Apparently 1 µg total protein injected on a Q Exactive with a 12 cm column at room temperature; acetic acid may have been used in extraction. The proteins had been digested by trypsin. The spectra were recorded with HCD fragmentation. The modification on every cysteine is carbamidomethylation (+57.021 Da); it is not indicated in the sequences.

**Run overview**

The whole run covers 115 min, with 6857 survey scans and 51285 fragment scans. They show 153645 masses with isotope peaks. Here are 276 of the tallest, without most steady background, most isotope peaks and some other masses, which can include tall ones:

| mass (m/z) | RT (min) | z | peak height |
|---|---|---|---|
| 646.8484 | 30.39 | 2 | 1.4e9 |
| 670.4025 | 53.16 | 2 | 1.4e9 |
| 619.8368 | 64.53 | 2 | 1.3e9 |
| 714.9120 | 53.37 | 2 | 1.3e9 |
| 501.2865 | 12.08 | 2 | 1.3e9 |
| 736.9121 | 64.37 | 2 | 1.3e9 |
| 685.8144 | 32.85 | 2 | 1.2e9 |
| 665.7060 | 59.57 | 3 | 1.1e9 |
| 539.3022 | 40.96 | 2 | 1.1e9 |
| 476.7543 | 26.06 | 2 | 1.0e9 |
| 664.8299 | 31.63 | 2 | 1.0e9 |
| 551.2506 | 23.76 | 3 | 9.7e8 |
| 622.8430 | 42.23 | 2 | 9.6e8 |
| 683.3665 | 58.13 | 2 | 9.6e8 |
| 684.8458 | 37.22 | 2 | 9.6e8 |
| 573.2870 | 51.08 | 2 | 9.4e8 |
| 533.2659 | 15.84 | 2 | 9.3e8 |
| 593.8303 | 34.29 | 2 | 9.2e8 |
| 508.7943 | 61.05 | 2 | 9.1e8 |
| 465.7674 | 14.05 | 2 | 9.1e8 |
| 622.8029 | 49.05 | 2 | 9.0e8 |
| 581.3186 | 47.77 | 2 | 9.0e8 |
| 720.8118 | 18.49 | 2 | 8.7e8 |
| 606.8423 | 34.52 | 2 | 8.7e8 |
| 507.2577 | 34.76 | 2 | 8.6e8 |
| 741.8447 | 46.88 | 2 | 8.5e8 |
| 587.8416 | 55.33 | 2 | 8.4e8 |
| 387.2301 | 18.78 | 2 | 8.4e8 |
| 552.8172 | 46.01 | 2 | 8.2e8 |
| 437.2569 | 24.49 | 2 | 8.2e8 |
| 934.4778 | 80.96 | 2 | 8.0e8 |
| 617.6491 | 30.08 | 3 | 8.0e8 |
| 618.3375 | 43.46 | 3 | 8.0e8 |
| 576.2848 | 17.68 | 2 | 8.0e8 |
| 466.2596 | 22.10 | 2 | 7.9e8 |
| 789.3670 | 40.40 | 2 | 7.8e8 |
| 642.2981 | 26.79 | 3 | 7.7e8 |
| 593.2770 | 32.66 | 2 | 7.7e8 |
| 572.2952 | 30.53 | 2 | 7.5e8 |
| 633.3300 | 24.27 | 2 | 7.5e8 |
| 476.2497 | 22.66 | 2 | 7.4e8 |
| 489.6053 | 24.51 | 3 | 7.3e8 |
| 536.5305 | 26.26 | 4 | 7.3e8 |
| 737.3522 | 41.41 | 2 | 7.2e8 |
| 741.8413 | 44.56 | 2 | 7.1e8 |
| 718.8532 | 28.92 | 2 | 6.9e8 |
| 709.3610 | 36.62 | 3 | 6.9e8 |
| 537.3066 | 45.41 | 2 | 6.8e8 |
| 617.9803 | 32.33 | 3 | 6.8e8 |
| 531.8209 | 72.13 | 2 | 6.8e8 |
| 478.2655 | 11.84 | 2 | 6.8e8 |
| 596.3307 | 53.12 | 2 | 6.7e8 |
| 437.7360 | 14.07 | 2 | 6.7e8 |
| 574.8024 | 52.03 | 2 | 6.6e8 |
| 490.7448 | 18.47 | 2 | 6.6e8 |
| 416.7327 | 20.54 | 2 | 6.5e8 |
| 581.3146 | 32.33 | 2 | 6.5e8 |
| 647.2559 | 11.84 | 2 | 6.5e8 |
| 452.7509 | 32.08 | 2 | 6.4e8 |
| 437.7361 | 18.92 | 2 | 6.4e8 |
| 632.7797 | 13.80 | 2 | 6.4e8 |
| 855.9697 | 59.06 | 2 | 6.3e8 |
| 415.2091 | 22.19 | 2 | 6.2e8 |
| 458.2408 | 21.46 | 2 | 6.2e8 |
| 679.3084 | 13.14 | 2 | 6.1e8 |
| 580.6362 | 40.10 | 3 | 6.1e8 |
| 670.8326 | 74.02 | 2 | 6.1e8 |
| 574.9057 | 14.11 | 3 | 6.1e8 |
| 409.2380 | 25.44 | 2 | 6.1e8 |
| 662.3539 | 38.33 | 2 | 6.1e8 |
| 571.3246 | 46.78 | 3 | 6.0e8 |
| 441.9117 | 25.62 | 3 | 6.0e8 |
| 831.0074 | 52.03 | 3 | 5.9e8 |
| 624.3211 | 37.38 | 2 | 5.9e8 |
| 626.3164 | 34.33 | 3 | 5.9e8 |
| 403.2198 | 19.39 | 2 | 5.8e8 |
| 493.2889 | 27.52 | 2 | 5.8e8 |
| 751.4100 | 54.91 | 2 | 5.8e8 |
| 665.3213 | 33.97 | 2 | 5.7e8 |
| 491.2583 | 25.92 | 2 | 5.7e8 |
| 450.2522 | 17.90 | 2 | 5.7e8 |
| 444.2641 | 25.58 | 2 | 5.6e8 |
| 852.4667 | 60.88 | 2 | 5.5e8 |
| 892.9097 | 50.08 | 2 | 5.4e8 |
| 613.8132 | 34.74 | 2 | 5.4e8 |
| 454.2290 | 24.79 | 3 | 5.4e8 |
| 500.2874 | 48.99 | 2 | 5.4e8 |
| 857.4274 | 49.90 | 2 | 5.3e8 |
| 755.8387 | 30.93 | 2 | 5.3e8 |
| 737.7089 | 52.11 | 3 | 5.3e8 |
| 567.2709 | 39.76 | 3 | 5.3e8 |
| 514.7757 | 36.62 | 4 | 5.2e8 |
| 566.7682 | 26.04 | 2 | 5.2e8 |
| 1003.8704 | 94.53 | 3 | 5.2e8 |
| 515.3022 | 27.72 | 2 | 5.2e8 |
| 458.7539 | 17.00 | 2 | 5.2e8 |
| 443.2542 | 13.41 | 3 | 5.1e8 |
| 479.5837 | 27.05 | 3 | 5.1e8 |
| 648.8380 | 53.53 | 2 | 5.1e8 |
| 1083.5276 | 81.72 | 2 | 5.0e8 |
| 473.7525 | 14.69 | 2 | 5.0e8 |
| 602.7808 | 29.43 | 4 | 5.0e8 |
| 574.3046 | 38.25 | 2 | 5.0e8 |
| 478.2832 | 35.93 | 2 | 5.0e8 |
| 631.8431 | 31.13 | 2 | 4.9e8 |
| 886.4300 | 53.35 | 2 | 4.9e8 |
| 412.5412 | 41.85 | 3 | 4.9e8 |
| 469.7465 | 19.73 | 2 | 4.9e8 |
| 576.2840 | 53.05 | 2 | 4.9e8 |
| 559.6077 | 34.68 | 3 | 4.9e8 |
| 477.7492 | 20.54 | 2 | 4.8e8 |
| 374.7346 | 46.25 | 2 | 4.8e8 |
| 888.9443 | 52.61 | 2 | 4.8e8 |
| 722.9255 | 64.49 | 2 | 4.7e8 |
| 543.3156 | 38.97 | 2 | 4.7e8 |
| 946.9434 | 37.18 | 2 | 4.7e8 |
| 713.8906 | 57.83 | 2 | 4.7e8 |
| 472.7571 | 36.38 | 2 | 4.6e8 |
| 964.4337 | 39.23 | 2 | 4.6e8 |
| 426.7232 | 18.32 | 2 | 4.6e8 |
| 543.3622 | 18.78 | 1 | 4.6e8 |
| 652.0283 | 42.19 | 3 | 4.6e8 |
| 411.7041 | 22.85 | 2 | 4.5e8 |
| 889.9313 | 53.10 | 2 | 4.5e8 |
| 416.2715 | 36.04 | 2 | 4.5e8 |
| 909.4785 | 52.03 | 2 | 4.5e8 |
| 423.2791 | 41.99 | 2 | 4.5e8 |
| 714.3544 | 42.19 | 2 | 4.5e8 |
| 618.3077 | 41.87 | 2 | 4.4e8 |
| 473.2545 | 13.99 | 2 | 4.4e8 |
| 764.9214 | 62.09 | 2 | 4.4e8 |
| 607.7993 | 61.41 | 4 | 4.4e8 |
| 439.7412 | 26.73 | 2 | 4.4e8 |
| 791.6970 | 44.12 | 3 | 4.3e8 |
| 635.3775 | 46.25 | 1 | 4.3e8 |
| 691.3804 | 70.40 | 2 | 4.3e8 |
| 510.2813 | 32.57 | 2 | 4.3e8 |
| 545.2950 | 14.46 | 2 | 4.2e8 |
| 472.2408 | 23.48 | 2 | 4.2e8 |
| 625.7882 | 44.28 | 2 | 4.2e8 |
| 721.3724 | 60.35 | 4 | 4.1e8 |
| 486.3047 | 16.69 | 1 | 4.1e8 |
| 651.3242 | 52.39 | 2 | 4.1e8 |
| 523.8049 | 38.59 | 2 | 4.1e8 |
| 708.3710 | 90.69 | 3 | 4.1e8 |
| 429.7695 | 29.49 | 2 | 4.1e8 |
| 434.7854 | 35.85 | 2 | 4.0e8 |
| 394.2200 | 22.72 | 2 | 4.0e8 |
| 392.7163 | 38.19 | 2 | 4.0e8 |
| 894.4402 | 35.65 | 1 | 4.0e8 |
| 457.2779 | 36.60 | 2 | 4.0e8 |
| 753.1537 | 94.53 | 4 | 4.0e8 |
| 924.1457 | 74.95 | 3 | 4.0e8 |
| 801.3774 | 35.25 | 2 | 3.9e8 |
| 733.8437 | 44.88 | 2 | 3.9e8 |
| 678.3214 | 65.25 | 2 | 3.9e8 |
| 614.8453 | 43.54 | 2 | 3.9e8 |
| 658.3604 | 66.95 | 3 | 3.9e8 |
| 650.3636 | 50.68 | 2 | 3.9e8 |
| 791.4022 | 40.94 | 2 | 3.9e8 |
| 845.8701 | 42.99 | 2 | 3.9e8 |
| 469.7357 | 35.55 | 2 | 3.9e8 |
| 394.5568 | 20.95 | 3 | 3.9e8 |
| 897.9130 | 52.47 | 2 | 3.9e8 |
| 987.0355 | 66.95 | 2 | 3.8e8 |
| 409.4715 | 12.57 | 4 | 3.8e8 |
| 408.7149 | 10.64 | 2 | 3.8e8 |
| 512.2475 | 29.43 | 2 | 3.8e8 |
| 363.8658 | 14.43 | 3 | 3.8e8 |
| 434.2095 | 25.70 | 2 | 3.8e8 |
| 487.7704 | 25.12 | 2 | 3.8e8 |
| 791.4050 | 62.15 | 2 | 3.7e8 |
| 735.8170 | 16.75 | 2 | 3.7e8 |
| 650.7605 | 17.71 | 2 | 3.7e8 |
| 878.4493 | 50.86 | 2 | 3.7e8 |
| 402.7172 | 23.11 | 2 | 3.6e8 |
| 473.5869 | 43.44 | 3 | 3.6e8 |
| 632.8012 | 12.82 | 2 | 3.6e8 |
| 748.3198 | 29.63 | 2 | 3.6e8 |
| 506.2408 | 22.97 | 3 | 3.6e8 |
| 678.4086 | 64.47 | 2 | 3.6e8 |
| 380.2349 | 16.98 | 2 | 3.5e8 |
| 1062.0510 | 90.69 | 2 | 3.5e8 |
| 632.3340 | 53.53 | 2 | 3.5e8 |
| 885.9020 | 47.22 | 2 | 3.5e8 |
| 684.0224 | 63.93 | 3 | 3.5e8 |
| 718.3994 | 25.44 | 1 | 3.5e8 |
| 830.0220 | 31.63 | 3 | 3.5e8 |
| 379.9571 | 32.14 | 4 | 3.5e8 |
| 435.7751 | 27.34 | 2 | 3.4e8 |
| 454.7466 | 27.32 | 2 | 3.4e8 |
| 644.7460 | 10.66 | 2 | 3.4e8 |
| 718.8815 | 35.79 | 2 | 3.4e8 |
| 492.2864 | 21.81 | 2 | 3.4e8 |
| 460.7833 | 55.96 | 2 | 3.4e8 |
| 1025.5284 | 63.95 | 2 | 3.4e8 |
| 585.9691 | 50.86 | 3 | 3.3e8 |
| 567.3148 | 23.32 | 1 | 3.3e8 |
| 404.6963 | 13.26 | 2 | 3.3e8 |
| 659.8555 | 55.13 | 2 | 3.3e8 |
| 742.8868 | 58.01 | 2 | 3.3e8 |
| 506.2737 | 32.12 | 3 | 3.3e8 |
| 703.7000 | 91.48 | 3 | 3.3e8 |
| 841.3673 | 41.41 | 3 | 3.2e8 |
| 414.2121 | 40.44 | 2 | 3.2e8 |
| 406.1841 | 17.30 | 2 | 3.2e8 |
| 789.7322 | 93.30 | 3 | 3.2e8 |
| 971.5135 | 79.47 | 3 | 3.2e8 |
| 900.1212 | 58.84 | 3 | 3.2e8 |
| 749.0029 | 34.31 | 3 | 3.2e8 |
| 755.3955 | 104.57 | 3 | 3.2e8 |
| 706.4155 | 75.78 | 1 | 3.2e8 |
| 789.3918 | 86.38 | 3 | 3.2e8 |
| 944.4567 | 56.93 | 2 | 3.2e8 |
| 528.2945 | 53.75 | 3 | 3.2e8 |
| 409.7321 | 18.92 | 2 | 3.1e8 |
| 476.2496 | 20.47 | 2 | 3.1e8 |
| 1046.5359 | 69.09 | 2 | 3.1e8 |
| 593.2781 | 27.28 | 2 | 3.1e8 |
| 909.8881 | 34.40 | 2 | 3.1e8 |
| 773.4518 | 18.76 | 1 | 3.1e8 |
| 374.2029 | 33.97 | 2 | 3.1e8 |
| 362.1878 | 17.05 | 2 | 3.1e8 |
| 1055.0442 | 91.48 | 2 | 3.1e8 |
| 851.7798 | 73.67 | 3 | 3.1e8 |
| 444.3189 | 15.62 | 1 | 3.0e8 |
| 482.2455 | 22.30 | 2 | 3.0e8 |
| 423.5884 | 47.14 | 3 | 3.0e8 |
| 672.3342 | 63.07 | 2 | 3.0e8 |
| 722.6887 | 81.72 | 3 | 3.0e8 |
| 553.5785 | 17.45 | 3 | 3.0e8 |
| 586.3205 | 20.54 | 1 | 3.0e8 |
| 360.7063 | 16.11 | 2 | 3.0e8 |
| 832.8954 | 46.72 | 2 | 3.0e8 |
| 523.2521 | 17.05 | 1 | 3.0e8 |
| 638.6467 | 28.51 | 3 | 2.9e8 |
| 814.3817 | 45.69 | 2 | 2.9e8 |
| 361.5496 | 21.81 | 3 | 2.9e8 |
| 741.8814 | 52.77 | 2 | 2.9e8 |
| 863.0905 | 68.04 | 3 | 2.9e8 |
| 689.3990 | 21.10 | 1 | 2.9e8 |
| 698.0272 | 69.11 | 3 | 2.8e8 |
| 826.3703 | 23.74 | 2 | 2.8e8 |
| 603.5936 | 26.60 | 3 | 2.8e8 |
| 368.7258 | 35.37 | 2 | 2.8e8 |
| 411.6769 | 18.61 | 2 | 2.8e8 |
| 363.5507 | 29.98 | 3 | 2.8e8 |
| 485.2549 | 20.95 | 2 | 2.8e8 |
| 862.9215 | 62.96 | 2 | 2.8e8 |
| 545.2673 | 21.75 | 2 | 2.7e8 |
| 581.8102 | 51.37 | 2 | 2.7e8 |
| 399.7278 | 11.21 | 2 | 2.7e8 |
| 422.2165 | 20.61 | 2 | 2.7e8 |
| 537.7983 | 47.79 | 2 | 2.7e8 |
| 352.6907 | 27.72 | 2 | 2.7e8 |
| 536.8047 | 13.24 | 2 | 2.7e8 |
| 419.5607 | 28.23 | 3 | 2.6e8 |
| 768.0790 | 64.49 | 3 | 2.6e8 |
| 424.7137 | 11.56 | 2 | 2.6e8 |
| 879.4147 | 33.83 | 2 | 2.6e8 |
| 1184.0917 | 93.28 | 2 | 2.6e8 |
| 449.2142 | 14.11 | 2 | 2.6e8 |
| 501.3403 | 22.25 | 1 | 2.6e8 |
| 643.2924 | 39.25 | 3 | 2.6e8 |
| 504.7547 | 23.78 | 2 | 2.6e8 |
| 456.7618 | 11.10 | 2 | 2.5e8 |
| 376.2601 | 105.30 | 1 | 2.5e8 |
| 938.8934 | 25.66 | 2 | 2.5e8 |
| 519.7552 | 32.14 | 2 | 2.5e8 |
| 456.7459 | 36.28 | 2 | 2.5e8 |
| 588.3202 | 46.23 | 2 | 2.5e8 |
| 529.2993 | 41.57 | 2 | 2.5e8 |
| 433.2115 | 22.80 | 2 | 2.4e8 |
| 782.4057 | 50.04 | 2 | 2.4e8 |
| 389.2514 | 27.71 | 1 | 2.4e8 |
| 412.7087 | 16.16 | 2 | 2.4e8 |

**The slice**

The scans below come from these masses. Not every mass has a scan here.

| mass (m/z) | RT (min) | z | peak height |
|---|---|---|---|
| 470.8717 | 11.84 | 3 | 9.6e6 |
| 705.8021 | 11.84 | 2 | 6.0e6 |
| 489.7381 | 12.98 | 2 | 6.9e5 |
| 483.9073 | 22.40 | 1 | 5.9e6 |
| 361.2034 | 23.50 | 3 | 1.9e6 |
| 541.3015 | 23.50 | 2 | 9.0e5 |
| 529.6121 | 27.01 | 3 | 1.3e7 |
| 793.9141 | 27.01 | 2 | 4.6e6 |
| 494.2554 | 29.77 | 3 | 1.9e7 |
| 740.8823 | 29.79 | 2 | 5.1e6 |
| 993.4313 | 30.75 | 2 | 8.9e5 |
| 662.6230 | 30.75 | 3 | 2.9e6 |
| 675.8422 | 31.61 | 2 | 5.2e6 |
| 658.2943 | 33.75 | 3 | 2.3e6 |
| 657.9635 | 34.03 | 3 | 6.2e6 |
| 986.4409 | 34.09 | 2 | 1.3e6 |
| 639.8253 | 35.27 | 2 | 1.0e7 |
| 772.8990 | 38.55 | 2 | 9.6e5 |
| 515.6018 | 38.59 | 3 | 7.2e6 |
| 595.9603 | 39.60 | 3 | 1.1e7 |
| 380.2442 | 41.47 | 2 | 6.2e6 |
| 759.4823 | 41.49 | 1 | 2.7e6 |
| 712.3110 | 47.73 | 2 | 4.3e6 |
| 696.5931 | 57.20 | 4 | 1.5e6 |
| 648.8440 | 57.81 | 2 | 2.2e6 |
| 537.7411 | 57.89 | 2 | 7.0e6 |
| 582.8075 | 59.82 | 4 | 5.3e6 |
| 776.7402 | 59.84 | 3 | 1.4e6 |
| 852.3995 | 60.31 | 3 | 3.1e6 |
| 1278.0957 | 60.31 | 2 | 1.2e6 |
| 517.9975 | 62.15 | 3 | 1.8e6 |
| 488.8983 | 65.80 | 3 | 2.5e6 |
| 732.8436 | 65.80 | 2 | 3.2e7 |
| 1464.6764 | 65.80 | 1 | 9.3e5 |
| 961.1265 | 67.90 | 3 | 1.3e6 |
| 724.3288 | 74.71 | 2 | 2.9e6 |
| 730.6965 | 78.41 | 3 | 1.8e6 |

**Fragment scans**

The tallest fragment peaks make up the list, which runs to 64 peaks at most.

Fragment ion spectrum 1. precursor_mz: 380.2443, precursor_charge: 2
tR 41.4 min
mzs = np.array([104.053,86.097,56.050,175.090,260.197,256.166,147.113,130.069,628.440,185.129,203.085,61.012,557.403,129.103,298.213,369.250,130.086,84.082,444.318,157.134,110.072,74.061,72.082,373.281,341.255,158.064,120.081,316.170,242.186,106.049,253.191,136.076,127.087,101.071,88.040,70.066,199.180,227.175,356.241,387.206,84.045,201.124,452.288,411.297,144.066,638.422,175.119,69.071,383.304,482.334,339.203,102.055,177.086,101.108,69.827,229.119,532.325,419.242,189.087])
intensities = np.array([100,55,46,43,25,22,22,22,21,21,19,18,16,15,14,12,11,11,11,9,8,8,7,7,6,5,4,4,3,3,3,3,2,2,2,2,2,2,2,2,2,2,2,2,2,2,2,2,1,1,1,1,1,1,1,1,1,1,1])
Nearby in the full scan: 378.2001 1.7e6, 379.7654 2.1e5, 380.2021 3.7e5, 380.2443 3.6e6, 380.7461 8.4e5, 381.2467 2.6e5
First choice: MALAILK - confident
Labelled peaks: immonium K-NH3 (84.082), immonium L/I (86.097), immonium K (101.108), immonium M (104.053), y1-H2O (129.103), y1-NH3 (130.086), y1 (147.113), int AL-CO (157.134), a2 (175.090), int AL (185.129), int IL-CO (199.180), b2 (203.085), int IL (227.175), y2-H2O (242.186), int ALA (256.166), y2 (260.197), int LAI (298.213), b3 (316.170), int ALAI (369.250), y3 (373.281), b4 (387.206), int LAIL (411.297), y4 (444.318), y5 (557.403), y6 (628.440)

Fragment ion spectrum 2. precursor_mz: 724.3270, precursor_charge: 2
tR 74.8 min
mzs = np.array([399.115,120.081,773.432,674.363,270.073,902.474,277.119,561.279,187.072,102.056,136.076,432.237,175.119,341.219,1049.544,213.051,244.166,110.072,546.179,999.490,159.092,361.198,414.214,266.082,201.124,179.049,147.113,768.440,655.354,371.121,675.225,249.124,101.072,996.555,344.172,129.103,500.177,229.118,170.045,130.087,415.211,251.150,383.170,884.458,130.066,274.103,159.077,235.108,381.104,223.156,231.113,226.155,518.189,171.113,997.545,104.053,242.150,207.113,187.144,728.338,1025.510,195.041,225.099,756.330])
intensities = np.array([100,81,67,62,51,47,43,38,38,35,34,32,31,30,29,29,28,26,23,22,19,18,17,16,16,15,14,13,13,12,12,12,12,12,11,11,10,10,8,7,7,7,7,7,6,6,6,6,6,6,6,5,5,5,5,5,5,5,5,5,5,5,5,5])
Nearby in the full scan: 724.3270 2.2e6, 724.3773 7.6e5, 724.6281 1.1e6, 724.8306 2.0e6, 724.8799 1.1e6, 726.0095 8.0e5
First choice: DN[-17.0265]GEFEVIEAWR - likely
Labelled peaks: immonium E (102.056), immonium F (120.081), int GE-CO (159.077), immonium W (159.092), y1 (175.119), int GE (187.072), b2-H2O (195.041), int EV-CO (201.124), b2 (213.051), int EV (229.118), int EF-CO (249.124), b3 (270.073), int EF (277.119), y2-NH3 (344.172), y2 (361.198), a4 (371.121), b4-H2O (381.104), b4 (399.115), y3-NH3 (415.211), y3 (432.237), a5 (518.189), b5 (546.179), y4 (561.279), y5 (674.363), b6 (675.225), y6 (773.432), y7-H2O (884.458), y7 (902.474), y8 (1049.544)

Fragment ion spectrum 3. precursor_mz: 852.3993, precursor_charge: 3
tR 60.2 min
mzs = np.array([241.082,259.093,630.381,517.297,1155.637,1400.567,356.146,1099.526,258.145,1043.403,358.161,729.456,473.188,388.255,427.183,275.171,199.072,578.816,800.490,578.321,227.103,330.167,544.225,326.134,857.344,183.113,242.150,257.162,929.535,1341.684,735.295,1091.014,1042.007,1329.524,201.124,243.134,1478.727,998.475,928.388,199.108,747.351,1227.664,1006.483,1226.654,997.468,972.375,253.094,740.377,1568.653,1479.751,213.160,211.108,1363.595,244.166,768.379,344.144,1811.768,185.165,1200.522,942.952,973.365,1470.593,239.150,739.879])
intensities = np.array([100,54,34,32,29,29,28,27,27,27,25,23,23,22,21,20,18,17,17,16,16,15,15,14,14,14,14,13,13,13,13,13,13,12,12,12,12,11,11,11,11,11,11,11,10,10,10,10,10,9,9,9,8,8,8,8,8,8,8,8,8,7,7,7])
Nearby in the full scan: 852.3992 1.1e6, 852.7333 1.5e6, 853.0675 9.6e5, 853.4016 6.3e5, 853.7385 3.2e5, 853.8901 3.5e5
First choice: [+42.0106]-SEVDAQEEFHDAPEEAVIEIQK - confident
Labelled peaks: int VI-CO (185.165), int PE-CO (199.108), int VI (213.160), int PE (227.103), b2-H2O (241.082), int IQ (242.150), int IE (243.134), int HD (253.094), y2-H2O (257.162), y2-NH3 (258.145), b2 (259.093), y2 (275.171), int EVD-H2O (326.134), a3 (330.167), int EVD (344.144), int PEE (356.146), b3 (358.161), y3 (388.255), int APEE (427.183), b4 (473.188), y4 (517.297), b5 (544.225), y10^2 (578.321), y5 (630.381), y6 (729.456), y13^2 (739.879), y13^2+i (740.377), y7 (800.490), y8 (929.535), y17-H2O^2 (997.468), y17^2 (1006.483), y18^2 (1042.007), y19-NH3^2 (1091.014), y19^2 (1099.526), y10 (1155.637), y11 (1226.654), y11+i (1227.664), b11 (1329.524), y12 (1341.684), b12 (1400.567), y13 (1478.727)

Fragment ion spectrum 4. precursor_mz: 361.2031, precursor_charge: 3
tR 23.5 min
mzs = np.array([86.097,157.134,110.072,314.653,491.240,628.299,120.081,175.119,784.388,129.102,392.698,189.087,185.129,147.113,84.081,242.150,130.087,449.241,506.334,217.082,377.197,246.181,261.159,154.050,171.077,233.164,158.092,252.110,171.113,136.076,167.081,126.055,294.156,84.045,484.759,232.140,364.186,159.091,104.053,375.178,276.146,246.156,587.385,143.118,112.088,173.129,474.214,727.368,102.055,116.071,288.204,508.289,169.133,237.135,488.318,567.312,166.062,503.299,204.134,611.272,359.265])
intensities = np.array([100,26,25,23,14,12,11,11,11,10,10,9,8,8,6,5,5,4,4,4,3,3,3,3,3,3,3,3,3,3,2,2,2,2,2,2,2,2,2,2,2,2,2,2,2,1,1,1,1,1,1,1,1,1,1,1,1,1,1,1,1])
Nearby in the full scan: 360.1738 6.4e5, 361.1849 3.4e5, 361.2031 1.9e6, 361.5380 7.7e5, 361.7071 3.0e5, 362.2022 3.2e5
First choice: LAIGVHNMAR - confident
Labelled peaks: immonium L/I (86.097), immonium M (104.053), immonium H (110.072), immonium R-NH3 (112.088), int IG-CO (143.118), a2 (157.134), y1-NH3 (158.092), int IG (171.113), y1 (175.119), b2 (185.129), int VH (237.135), int AIG (242.150), y2 (246.156), int HN (252.110), int GVH (294.156), y5^2 (314.653), y6^2 (364.186), y3 (377.197), y7^2 (392.698), y8^2 (449.241), y4-NH3 (474.214), y9^2 (484.759), y4 (491.240), y5-NH3 (611.272), y5 (628.299), y6 (727.368), y7 (784.388)

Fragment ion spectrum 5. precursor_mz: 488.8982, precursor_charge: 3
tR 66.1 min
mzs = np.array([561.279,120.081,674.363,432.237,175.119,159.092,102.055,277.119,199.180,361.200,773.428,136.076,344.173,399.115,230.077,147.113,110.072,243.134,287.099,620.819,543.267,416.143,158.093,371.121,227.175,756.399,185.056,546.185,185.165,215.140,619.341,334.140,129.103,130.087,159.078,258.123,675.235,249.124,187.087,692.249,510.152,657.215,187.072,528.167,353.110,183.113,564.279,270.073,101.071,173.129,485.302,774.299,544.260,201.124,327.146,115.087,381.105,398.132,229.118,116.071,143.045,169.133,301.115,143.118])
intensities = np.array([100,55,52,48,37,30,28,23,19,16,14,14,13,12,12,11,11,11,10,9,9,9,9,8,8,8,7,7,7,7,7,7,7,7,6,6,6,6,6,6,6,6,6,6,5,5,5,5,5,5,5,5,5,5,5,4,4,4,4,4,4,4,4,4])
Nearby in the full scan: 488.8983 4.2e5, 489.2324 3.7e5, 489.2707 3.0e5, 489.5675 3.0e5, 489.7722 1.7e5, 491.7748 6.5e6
First choice: DNGEFEVIEAWR - confident
Labelled peaks: immonium E (102.055), immonium F (120.081), y1-NH3 (158.093), int GE-CO (159.078), immonium W (159.092), y1 (175.119), int GE (187.072), int EV-CO (201.124), int IE-CO (215.140), int EV (229.118), b2 (230.077), int IE (243.134), int EF-CO (249.124), int AW (258.123), b3-NH3 (270.073), int EF (277.119), b3 (287.099), int NGE (301.115), int GEF (334.140), y2-NH3 (344.173), y2 (361.200), b4-H2O (398.132), b4-NH3 (399.115), b4 (416.143), y3 (432.237), y4-H2O (543.267), b5-NH3 (546.185), y4 (561.279), y5 (674.363), b6 (692.249), y6-NH3 (756.399), y6 (773.428), b7-NH3 (774.299)

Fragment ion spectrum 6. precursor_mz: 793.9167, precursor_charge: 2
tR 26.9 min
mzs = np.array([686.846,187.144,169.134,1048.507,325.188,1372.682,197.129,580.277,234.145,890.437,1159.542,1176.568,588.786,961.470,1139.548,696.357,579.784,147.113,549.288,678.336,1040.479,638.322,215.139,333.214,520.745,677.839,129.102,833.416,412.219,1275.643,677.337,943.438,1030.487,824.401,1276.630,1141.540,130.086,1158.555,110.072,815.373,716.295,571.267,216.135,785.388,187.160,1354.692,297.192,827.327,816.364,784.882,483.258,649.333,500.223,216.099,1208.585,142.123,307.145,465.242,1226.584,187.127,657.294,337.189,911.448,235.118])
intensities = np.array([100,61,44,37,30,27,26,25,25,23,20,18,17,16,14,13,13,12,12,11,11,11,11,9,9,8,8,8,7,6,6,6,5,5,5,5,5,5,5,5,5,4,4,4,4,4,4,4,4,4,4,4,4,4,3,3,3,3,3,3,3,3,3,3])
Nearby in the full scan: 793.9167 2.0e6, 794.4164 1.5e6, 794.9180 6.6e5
First choice: TIPVQSAGHFSEVSK - confident
Labelled peaks: immonium H (110.072), y1-H2O (129.102), y1-NH3 (130.086), y1 (147.113), a2 (187.144), b2-H2O (197.129), b2 (215.139), int QS (216.099), y2-H2O (216.135), y2 (234.145), int PVQ (325.188), y3 (333.214), int PVQS (412.219), int PVQSA (483.258), y5 (549.288), y11-H2O^2 (579.784), y11-NH3^2 (580.277), y11^2 (588.786), y12^2 (638.322), y13-H2O^2 (677.839), y13-H2O^2+i (678.336), y13^2 (686.846), y6 (696.357), y7 (833.416), y8 (890.437), y9 (961.470), y10-H2O (1030.487), y10 (1048.507), y11-H2O (1158.555), y11-NH3 (1159.542), y11 (1176.568), y12 (1275.643), y13 (1372.682)

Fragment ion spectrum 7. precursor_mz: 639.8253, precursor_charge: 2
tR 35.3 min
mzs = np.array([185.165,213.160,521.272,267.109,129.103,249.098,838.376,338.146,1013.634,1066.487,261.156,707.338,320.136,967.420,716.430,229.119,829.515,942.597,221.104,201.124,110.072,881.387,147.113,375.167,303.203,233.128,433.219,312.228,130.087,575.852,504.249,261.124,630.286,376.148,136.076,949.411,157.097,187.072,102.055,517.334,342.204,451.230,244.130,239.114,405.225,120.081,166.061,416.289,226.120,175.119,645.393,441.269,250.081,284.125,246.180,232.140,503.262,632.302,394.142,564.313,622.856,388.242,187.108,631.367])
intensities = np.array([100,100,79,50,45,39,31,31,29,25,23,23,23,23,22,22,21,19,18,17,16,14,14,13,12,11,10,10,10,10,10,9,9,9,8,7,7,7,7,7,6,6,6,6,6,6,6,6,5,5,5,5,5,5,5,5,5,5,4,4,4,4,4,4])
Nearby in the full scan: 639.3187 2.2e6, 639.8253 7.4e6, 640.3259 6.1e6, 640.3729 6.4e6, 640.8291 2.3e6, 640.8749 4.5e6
First choice: VLVEMGEPYNK - confident
Labelled peaks: immonium E (102.055), y1-H2O (129.103), y1-NH3 (130.087), immonium Y (136.076), y1 (147.113), a2 (185.165), int GE (187.072), int VE-CO (201.124), b2 (213.160), int VE (229.119), int PY-CO (233.128), y2-NH3 (244.130), int PY (261.124), y2 (261.156), int GEP (284.125), b3 (312.228), int LVE (342.204), int PYN (375.167), b4 (441.269), y4-H2O (503.262), y4-NH3 (504.249), y4 (521.272), y5-H2O (632.302), y6 (707.338), y7 (838.376), y8-H2O (949.411), y8 (967.420), y9 (1066.487)
Another precursor seems to contribute: EHALLAQTLGVK, charge 2, m/z 640.37; its peaks: y2 (246.180), b2 (267.109), y3 (303.203), b3 (338.146), y4 (416.289), b4 (451.230), y5 (517.334), b5 (564.313), y6 (645.393), y7 (716.430), y8 (829.515), y9 (942.597), y10 (1013.634)

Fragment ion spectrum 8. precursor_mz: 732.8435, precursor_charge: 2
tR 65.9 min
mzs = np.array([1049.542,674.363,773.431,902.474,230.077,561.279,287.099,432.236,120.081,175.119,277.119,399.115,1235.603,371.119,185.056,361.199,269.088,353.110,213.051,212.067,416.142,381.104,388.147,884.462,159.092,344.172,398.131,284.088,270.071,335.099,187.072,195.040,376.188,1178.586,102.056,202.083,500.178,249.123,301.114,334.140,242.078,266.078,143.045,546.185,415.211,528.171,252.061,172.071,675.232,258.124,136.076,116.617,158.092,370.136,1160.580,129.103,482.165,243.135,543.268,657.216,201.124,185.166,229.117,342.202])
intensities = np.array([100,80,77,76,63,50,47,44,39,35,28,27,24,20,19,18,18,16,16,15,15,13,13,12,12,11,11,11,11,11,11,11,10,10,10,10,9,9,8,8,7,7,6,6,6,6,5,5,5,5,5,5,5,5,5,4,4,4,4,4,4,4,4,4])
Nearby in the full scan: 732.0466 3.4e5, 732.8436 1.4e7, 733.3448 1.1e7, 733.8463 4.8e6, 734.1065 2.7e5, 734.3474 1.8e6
The same neutral mass as scan 5, in a different charge state and at about the same time. The peaks in common include that scan's b3, b4, y1, y2, y3, y4, y5 and y6.
First choice: DNGEFEVIEAWR - confident
Labelled peaks: immonium E (102.056), immonium F (120.081), y1-NH3 (158.092), immonium W (159.092), int NG (172.071), y1 (175.119), int GE (187.072), int EV-CO (201.124), a2 (202.083), b2-H2O (212.067), b2-NH3 (213.051), int EV (229.117), b2 (230.077), int IE (243.135), int EF-CO (249.123), int AW (258.124), b3-H2O (269.088), b3-NH3 (270.071), int EF (277.119), b3 (287.099), int NGE (301.114), int GEF (334.140), int EVI (342.202), y2-NH3 (344.172), y2 (361.199), int FEV (376.188), a4 (388.147), b4-H2O (398.131), b4-NH3 (399.115), y3-NH3 (415.211), b4 (416.142), y3 (432.236), y4-H2O (543.268), b5-NH3 (546.185), y4 (561.279), y5 (674.363), b6-NH3 (675.232), y6 (773.431), y7-H2O (884.462), y7 (902.474), y8 (1049.542), y9-H2O (1160.580), y9 (1178.586), y10 (1235.603)

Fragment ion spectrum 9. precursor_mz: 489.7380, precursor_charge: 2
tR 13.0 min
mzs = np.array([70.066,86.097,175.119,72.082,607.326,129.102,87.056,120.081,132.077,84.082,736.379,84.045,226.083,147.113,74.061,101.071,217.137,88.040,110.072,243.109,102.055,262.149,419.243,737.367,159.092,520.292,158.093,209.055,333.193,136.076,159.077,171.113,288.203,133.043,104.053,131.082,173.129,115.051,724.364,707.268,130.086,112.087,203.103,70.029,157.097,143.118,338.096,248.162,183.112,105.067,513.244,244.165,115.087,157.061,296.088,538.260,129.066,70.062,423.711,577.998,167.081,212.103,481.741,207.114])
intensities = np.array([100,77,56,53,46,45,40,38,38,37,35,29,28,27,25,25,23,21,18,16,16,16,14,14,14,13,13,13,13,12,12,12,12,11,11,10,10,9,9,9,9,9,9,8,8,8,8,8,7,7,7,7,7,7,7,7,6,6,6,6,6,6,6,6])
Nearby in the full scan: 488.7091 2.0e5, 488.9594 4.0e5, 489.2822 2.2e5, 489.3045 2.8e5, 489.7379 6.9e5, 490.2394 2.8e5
First choice: NQESTMIR - confident
Labelled peaks: immonium T (74.061), immonium E-H2O (84.045), immonium L/I (86.097), a1 (87.056), immonium Q (101.071), immonium E (102.055), immonium M (104.053), immonium R-NH3 (112.087), y1-NH3 (158.093), y1 (175.119), b2-NH3 (226.083), b2 (243.109), y2 (288.203), y3 (419.243), y7-H2O^2 (423.711), y4 (520.292), y5 (607.326)

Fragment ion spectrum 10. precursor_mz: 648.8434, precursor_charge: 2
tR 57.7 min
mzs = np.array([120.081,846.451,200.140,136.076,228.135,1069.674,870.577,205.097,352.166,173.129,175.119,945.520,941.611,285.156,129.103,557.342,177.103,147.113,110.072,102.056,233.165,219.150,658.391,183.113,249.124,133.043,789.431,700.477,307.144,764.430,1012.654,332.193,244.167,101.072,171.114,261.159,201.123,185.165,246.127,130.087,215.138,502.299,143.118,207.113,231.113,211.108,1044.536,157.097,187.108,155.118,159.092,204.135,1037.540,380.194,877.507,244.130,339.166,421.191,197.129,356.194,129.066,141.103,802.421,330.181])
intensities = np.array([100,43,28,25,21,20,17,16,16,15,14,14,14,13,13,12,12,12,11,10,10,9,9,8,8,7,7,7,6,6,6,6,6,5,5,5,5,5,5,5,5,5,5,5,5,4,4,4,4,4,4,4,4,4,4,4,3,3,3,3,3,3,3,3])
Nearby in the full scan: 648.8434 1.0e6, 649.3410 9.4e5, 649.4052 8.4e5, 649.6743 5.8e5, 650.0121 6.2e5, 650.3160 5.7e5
First choice: GFFVGMTPTLAR - confident
Labelled peaks: immonium F (120.081), y1 (175.119), a2 (177.103), b2 (205.097), b3 (352.166), y5 (557.342), y6 (658.391), y7 (789.431), y8 (846.451), y9 (945.520)

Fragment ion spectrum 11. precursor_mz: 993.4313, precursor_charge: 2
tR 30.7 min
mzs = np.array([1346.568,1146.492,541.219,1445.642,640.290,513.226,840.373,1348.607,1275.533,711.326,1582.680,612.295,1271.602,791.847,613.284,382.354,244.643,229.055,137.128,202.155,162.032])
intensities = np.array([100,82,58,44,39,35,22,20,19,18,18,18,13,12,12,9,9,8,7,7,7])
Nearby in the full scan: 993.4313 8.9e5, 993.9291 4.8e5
First choice: TACAHVAEPCEFSYSTR - probable
Labelled peaks: a5 (513.226), b5 (541.219), a6 (612.295), b6 (640.290), b7 (711.326), y13^2 (791.847), b8 (840.373), y9 (1146.492), y10 (1275.533), y11 (1346.568), y12 (1445.642), y13 (1582.680)

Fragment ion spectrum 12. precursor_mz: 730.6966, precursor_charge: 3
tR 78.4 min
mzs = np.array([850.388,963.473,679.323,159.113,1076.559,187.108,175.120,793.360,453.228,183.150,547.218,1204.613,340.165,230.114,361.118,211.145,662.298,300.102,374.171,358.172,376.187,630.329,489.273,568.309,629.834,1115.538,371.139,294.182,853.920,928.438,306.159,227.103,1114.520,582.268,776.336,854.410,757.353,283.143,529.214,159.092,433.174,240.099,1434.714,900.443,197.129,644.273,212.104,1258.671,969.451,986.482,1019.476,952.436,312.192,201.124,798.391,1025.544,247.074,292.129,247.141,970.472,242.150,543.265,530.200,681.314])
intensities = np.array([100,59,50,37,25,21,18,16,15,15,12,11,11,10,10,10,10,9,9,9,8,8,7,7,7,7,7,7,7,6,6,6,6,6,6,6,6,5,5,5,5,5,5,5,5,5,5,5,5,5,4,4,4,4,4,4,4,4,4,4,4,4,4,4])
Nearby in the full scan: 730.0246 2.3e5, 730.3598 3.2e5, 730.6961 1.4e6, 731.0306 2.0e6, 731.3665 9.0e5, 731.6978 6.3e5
First choice: SVMDNPITQQLLGNPEFMR - confident
Labelled peaks: a2 (159.113), y1 (175.120), int PI-CO (183.150), b2 (187.108), int PI (211.145), int NP (212.104), int PE (227.103), int TQ (230.114), int QL (242.150), int MD (247.074), int PIT-H2O (294.182), y2 (306.159), int PIT (312.192), y5^2 (340.165), int TQQ (358.172), int MDN (361.118), int PEF (374.171), b4 (433.174), y3 (453.228), b5 (547.218), int PITQQ (568.309), y4 (582.268), b6 (644.273), y5-NH3 (662.298), y5 (679.323), b7 (757.353), y6-NH3 (776.336), y6 (793.360), y7 (850.388), y8 (963.473), y9 (1076.559), b10 (1114.520), y10 (1204.613)

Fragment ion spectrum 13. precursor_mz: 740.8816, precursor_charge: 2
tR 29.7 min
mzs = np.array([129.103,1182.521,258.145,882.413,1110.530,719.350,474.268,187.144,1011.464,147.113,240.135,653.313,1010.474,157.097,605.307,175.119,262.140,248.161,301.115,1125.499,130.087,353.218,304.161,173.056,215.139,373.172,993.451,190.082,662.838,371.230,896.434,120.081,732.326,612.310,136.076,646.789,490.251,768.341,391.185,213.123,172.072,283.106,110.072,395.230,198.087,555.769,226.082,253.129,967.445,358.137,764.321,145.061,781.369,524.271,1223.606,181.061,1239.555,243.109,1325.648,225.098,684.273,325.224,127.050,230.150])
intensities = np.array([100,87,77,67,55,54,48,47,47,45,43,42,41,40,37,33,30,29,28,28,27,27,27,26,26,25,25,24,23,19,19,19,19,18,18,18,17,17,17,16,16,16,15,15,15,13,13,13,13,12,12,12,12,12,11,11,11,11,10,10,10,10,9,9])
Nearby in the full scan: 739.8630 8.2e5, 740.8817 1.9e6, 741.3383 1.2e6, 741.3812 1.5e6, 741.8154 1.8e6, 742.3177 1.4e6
First choice: GVTIVDKDEEFTK - confident
Labelled peaks: immonium F (120.081), a2 (129.103), y1-NH3 (130.087), y1 (147.113), b2 (157.097), int TI-CO (187.144), int TI (215.139), a3 (230.150), b3-H2O (240.135), y2 (248.161), b3 (258.145), b4-H2O (353.218), b4 (371.230), int KDE (373.172), y3 (395.230), y4 (524.271), y9^2 (555.769), y10^2 (612.310), y5 (653.313), y11^2 (662.838), y6 (768.341), y7 (896.434), y8-H2O (993.451), y8 (1011.464), y9 (1110.530), y10 (1223.606)
Another precursor seems to contribute: DGQGDQYNMGIER, charge 2, m/z 741.82; its peaks: b2 (173.056), y1 (175.119), b3 (301.115), y2 (304.161), b4 (358.137), y4 (474.268), y5 (605.307), y6 (719.350), y7 (882.413), y8 (1010.474), y9 (1125.499), y10 (1182.521)

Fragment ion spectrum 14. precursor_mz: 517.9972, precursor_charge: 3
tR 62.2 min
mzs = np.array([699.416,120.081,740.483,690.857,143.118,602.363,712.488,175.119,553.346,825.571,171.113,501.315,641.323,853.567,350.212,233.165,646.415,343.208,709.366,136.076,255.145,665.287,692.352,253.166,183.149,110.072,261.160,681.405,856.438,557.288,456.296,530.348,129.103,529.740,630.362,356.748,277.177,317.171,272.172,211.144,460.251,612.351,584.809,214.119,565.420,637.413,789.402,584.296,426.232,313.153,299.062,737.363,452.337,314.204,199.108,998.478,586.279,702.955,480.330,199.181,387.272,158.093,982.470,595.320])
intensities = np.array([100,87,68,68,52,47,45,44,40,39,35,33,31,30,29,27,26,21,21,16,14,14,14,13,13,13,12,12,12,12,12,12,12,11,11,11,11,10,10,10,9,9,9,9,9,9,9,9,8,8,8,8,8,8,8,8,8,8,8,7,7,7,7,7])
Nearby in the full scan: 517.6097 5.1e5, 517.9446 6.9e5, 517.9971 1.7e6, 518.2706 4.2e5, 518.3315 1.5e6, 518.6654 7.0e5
First choice: FLLRPLIPTNLVR - confident
Labelled peaks: immonium F (120.081), y1-NH3 (158.093), int PT-CO (171.113), y1 (175.119), int PL-CO (183.149), int PT (199.108), int PL (211.144), a2 (233.165), b2 (261.160), int PTN (313.153), b5^2 (314.204), y6^2 (350.212), y3 (387.272), int IPTN (426.232), int LLRP (480.330), y4 (501.315), b4 (530.348), y5 (602.363), y11-H2O^2 (637.413), y11^2 (646.415), y6-H2O (681.405), y6 (699.416), y12^2 (702.955), a6 (712.488), b6 (740.483), a7 (825.571), b7 (853.567)

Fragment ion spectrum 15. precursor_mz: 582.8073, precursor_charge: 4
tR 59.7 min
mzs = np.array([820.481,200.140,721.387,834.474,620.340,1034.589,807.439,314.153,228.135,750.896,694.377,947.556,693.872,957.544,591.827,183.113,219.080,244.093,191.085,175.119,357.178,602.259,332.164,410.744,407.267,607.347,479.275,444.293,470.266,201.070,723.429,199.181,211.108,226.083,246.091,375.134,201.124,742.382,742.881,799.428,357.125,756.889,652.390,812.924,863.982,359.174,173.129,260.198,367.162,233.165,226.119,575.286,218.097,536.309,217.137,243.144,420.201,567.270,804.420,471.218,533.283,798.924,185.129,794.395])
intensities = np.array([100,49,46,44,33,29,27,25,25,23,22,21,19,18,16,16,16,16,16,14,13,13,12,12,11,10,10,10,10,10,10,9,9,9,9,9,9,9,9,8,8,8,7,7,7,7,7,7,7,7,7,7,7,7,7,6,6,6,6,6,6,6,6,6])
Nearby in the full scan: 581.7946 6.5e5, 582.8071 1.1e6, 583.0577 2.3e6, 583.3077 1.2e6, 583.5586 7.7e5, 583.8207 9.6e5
First choice: NLENMILNFGPQHPAAHGVLR - confident
Labelled peaks: y1 (175.119), a2 (200.140), b2-NH3 (211.108), int NM-CO (218.097), int EN-H2O (226.083), int PQ (226.119), b2 (228.135), int EN (244.093), int NM (246.091), int ENM-H2O (357.125), b3 (357.178), int NMI (359.174), int ENM (375.134), y8^2 (410.744), int GPQH (420.201), y4 (444.293), b4 (471.218), y9^2 (479.275), int PAAHGV (533.283), y11^2 (591.827), b5 (602.259), y12^2 (620.340), y6 (652.390), y13^2 (693.872), y13^2+i (694.377), y7 (723.429), y14-NH3^2 (742.382), y14-NH3^2+i (742.881), y14^2 (750.896), b14-H2O^2 (794.395), y15-NH3^2 (798.924), y15-NH3^2+i (799.428), y15^2 (807.439), y8 (820.481), y16^2 (863.982), y9 (957.544)

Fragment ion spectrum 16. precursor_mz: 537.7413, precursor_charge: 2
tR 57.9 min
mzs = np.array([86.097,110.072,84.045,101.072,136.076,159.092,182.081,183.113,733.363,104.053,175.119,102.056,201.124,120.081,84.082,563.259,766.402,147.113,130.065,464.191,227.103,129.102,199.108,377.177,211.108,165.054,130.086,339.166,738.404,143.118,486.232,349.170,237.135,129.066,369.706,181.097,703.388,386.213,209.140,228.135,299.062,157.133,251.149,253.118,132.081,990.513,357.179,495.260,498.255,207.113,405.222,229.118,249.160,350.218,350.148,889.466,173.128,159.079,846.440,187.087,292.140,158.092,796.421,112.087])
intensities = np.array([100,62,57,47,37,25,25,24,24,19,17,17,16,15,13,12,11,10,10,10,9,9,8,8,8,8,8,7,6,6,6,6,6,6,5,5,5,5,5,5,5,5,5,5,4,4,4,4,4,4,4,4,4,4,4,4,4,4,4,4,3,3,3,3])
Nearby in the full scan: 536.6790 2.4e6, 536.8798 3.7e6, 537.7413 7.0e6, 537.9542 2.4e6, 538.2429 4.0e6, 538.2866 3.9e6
First choice: not identified
Seems to contain ions of: TQRPPWIGLWSDR, charge 3, m/z 537.95; its peaks: y1 (175.119), y3 (377.177), b3 (386.213), y4 (563.259), y6 (733.363), b6 (766.402)

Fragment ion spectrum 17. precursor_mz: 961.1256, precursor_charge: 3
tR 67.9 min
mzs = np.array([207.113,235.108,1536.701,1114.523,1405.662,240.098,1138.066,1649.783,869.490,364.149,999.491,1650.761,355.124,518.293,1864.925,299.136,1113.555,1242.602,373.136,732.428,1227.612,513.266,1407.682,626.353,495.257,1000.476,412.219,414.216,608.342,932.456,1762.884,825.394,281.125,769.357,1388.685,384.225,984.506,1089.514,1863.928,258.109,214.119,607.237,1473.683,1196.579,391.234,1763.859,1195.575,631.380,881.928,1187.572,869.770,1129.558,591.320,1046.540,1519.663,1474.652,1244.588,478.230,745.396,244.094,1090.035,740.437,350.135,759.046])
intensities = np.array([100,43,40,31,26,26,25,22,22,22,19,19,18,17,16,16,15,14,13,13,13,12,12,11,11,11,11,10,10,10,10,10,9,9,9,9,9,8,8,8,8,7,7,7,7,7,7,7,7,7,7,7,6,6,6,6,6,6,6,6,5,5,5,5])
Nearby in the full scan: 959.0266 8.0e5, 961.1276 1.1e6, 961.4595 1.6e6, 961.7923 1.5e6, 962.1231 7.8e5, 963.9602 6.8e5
First choice: SFEQDPSNLTLIMYEEDHTIGNSIK - confident
Labelled peaks: a2 (207.113), b2 (235.108), int EQ-H2O (240.098), int QD (244.094), int EQ (258.109), int PSN-H2O (281.125), int PSN (299.136), int EQD-H2O (355.124), b3 (364.149), int EQD (373.136), int PSNL (412.219), int PSNLT (513.266), y5 (518.293), b5 (607.237), int PSNLTL (626.353), y6 (631.380), y7 (732.428), y14^2 (825.394), y8 (869.490), y15^2 (881.928), y16^2 (932.456), y9 (984.506), y10 (1113.555), y20-NH3^2 (1129.558), y20^2 (1138.066), y21^2 (1195.575), y11 (1242.602), y24-H2O^2 (1388.685), y12 (1405.662), y13-NH3 (1519.663), y13 (1536.701), y14 (1649.783), y15 (1762.884), y16 (1863.928), y16+i (1864.925)

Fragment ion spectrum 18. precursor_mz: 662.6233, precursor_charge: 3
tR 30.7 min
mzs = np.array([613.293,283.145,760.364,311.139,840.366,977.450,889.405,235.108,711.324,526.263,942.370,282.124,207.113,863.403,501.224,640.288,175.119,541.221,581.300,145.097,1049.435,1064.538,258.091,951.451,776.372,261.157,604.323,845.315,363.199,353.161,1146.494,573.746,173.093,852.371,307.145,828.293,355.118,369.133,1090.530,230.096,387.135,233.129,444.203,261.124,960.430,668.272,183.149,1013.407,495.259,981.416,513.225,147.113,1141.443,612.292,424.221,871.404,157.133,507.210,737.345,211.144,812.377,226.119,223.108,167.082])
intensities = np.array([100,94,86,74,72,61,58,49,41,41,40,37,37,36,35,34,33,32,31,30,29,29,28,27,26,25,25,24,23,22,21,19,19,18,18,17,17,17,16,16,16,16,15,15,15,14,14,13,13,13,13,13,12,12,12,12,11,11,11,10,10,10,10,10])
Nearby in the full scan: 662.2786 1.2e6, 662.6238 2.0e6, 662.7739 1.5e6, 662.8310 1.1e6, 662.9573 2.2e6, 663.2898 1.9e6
Same neutral mass as scan 11, at another charge and at about the same time. The peaks in common include scan 11's b5, b6, b7, b8 and y9.
First choice: TACAHVAEPCEFSYSTR - confident
Labelled peaks: a2 (145.097), b2 (173.093), y1 (175.119), y3 (363.199), int CAH (369.133), int EPC (387.135), a5 (513.225), y4 (526.263), b5 (541.221), y9^2 (573.746), a6 (612.292), y5 (613.293), b6 (640.288), b7 (711.324), y6 (760.364), a8 (812.377), b8 (840.366), y7-H2O (871.404), y7 (889.405), y8 (1049.435), y9 (1146.494)
Another precursor seems to contribute: YPLDQNVAYNK, charge 2, m/z 662.83; its peaks: y1 (147.113), b2 (261.124), y2 (261.157), y3 (424.221), y4 (495.259), y8 (951.451), y9 (1064.538)

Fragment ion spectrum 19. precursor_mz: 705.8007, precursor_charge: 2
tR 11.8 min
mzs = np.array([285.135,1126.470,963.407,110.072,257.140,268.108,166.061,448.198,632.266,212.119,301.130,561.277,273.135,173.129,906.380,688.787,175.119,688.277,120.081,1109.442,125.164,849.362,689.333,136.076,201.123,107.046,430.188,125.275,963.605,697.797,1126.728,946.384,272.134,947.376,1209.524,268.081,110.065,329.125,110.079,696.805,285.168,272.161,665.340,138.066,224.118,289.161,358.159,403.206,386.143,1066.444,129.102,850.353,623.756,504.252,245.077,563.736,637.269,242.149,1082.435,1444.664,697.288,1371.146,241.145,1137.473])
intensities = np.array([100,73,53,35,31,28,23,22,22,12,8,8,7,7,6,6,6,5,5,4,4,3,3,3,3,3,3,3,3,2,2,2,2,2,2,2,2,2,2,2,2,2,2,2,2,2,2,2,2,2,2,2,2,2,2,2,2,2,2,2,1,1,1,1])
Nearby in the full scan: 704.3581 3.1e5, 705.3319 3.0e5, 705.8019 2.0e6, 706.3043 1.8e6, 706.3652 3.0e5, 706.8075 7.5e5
First choice: FHYGGCQGTNNR - confident
Labelled peaks: immonium H (110.072), immonium F (120.081), immonium Y (136.076), y1 (175.119), a2 (257.140), y2-NH3 (272.134), int HY-CO (273.135), b2 (285.135), y2 (289.161), int HY (301.130), y3 (403.206), b3-H2O (430.188), b3 (448.198), y4 (504.252), y5 (561.277), y10^2 (563.736), y11-NH3^2 (623.756), y11^2 (632.266), y6 (689.333), prec-H2O^2 (696.805), prec-NH3^2 (697.288), y7 (849.362), y8 (906.380), y9-NH3 (946.384), y9 (963.407), y10-NH3 (1109.442), y10 (1126.470)

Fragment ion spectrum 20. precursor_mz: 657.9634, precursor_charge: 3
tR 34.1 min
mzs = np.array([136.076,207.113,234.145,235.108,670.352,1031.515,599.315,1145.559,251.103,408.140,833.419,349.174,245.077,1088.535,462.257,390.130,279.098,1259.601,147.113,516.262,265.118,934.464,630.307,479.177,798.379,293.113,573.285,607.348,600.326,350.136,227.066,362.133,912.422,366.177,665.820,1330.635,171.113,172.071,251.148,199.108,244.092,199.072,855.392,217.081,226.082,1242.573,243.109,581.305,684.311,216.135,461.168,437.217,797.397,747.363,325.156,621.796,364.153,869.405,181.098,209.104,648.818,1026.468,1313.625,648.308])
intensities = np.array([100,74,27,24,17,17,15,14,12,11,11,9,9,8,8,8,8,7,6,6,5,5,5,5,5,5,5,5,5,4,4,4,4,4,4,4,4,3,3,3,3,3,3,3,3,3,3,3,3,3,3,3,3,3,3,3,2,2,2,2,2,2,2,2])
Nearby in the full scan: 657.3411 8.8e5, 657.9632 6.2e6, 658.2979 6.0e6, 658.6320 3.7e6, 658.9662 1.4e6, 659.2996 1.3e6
First choice: AYEDYANGGPTYAHLDSK - confident
Labelled peaks: immonium Y (136.076), y1 (147.113), int PT-CO (171.113), int NG (172.071), int PT-H2O (181.098), int PT (199.108), a2 (207.113), int AH (209.104), y2-H2O (216.135), int ED-CO (217.081), int ED-H2O (227.066), y2 (234.145), b2 (235.108), int ANG (243.109), int ED (245.077), int DY-CO (251.103), int HL (251.148), int TY (265.118), int DY (279.098), int YE (293.113), y3 (349.174), int DYA (350.136), b3 (364.153), int HLD (366.177), int YED-H2O (390.130), int YED (408.140), int AHLD (437.217), b4-H2O (461.168), y4 (462.257), b4 (479.177), y9^2 (516.262), y11^2 (573.285), y5-H2O (581.305), y5 (599.315), y12-NH3^2 (621.796), y12^2 (630.307), y13^2 (665.820), y6 (670.352), y14^2 (747.363), y7 (833.419), y8 (934.464), y9 (1031.515), y10 (1088.535), y11 (1145.559), y12-NH3 (1242.573), y12 (1259.601), y13-NH3 (1313.625), y13 (1330.635)

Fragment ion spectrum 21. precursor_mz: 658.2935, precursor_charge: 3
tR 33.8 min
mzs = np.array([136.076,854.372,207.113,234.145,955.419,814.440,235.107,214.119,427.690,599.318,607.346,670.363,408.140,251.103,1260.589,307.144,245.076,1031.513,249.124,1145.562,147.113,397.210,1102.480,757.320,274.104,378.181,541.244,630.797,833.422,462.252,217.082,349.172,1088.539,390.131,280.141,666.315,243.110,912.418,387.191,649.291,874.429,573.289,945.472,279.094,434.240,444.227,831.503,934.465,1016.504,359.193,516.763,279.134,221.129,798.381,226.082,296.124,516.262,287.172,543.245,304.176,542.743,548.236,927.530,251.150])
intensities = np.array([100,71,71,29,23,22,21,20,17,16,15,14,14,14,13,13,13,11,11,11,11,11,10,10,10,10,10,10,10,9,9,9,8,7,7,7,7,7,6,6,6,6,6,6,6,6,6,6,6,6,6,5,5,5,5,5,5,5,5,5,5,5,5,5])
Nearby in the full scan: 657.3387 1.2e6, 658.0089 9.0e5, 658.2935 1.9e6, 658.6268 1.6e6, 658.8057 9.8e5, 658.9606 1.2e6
Against scan 20, this peptide measures about 0.99 Da heavier. The peaks in common include that scan's y5, y7, y8, y9, y9^2, y10, y11 and y11^2. Shifted by that mass, divided by the ion's charge: that scan's y12 to 1260.589, y12^2 to 630.797, y13^2 to 666.315.
First choice: AYEDYAN[+0.9840]GGPTYAHLDSK - confident
Labelled peaks: immonium Y (136.076), y1 (147.113), a2 (207.113), int ED-CO (217.082), y2 (234.145), b2 (235.107), int ED (245.076), int HL (251.150), y3 (349.172), int YED-H2O (390.131), int YED (408.140), y4 (462.252), y9^2 (516.262), y9^2+i (516.763), y11^2 (573.289), y5 (599.318), y12^2 (630.797), y13^2 (666.315), y7 (833.422), y8 (934.465), y9 (1031.513), y10 (1088.539), y11 (1145.562), y12 (1260.589)

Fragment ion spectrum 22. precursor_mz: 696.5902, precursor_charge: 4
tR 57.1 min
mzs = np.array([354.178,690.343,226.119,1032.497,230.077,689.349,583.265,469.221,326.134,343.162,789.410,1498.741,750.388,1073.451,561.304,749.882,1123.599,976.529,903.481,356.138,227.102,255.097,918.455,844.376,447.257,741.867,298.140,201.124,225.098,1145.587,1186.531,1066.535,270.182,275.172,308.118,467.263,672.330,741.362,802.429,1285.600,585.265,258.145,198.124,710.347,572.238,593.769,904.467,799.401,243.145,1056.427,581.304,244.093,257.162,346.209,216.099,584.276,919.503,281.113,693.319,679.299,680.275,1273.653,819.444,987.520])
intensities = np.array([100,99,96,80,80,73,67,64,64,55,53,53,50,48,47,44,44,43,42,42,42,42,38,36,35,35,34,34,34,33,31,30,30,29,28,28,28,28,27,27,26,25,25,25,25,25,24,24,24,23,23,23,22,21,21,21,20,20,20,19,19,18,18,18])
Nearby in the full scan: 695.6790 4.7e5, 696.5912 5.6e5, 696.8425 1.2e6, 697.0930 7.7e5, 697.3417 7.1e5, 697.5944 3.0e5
First choice: HSMLNNFNN[+0.9840]IVPQQLNEVENTAQK - possible; or HSMLNNFN[+0.9840]NIVPQQLNEVENTAQK - possible
Labelled peaks (best match): int PQ-CO (198.124), int NT (216.099), b2 (225.098), int PQ (226.119), int NN[+0.9840] (230.077), int NE (244.093), y2-H2O (257.162), y2-NH3 (258.145), y2 (275.172), int NN[+0.9840]I (343.162), y3 (346.209), int PQQ (354.178), b3 (356.138), y4 (447.257), int PQQL (467.263), b4 (469.221), y5 (561.304), int PQQLN (581.304), b5 (583.265), b10^2 (593.769), y6-H2O (672.330), b6-H2O (679.299), b6-NH3 (680.275), y6 (690.343), int PQQLNE (710.347), y13-NH3^2 (741.362), y13-NH3^2+i (741.867), y13^2 (749.882), y13^2+i (750.388), y7 (789.410), b7 (844.376), y16-H2O^2 (904.467), y8 (918.455), y9 (1032.497), b9-NH3 (1056.427), b9 (1073.451), y10 (1145.587), b10 (1186.531), y11 (1273.653), b11 (1285.600), y13 (1498.741)

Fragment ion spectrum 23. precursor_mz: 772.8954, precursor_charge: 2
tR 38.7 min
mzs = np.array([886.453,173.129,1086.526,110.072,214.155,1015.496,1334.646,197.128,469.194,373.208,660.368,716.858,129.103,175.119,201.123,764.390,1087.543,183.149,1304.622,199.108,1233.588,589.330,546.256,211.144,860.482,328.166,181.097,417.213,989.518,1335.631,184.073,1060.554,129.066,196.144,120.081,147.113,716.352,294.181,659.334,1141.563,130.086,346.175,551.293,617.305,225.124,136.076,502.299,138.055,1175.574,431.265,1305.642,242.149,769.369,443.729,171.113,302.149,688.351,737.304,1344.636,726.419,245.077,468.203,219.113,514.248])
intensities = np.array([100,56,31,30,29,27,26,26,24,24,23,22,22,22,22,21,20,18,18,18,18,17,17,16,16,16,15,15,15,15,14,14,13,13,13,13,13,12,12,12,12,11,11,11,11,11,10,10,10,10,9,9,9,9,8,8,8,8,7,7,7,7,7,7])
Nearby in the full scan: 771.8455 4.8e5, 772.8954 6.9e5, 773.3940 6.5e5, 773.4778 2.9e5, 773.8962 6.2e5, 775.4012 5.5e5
First choice: LPTFAEPTHYNVR - confident
Labelled peaks: immonium H (110.072), immonium F (120.081), immonium Y (136.076), y1 (175.119), a2 (183.149), b2 (211.144), b3-H2O (294.181), int PTF-H2O (328.166), int PTF (346.175), int PTFA (417.213), y7^2 (443.729), int PTFAE (546.256), y4 (551.293), y10^2 (617.305), b6 (659.334), y5 (688.351), y12^2 (716.352), y12^2+i (716.858), prec-NH3^2 (764.390), y7 (886.453), y8 (1015.496), y9 (1086.526), y10 (1233.588), y11 (1334.646)

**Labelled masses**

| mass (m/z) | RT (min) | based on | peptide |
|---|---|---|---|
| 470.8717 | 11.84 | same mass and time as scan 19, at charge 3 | FHYGGCQGTNNR |
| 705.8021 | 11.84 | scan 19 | FHYGGCQGTNNR |
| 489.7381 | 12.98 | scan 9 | NQESTMIR |
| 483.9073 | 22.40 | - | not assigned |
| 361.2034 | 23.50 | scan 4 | LAIGVHNMAR |
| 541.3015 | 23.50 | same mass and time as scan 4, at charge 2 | LAIGVHNMAR |
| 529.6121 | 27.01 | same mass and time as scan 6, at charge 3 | TIPVQSAGHFSEVSK |
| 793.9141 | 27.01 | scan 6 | TIPVQSAGHFSEVSK |
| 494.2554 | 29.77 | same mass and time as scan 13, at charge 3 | GVTIVDKDEEFTK |
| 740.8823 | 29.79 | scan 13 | GVTIVDKDEEFTK |
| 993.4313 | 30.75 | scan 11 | TACAHVAEPCEFSYSTR |
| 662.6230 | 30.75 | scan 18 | TACAHVAEPCEFSYSTR |
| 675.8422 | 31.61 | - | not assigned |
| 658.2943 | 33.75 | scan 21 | AYEDYAN[+0.9840]GGPTYAHLDSK |
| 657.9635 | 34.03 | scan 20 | AYEDYANGGPTYAHLDSK |
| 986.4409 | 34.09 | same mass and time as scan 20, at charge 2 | AYEDYANGGPTYAHLDSK |
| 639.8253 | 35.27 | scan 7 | VLVEMGEPYNK |
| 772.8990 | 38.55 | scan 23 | LPTFAEPTHYNVR |
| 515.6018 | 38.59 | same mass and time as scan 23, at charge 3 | LPTFAEPTHYNVR |
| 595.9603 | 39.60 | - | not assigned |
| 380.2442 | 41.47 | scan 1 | MALAILK |
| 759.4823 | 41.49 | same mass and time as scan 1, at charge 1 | MALAILK |
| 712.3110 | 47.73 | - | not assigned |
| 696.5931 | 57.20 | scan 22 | HSMLNNFNN[+0.9840]IVPQQLNEVENTAQK (site uncertain) |
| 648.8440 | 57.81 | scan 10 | GFFVGMTPTLAR |
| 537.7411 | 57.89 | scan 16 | not assigned |
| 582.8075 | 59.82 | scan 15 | NLENMILNFGPQHPAAHGVLR |
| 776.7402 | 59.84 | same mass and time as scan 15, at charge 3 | NLENMILNFGPQHPAAHGVLR |
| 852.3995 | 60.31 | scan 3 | [+42.0106]-SEVDAQEEFHDAPEEAVIEIQK |
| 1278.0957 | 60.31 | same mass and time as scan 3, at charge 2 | [+42.0106]-SEVDAQEEFHDAPEEAVIEIQK |
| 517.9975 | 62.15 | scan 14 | FLLRPLIPTNLVR |
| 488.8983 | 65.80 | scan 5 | DNGEFEVIEAWR |
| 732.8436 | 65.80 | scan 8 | DNGEFEVIEAWR |
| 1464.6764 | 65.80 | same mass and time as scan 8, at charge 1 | DNGEFEVIEAWR |
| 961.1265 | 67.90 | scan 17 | SFEQDPSNLTLIMYEEDHTIGNSIK |
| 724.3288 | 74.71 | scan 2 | DN[-17.0265]GEFEVIEAWR (uncertain) |
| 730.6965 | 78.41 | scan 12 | SVMDNPITQQLLGNPEFMR |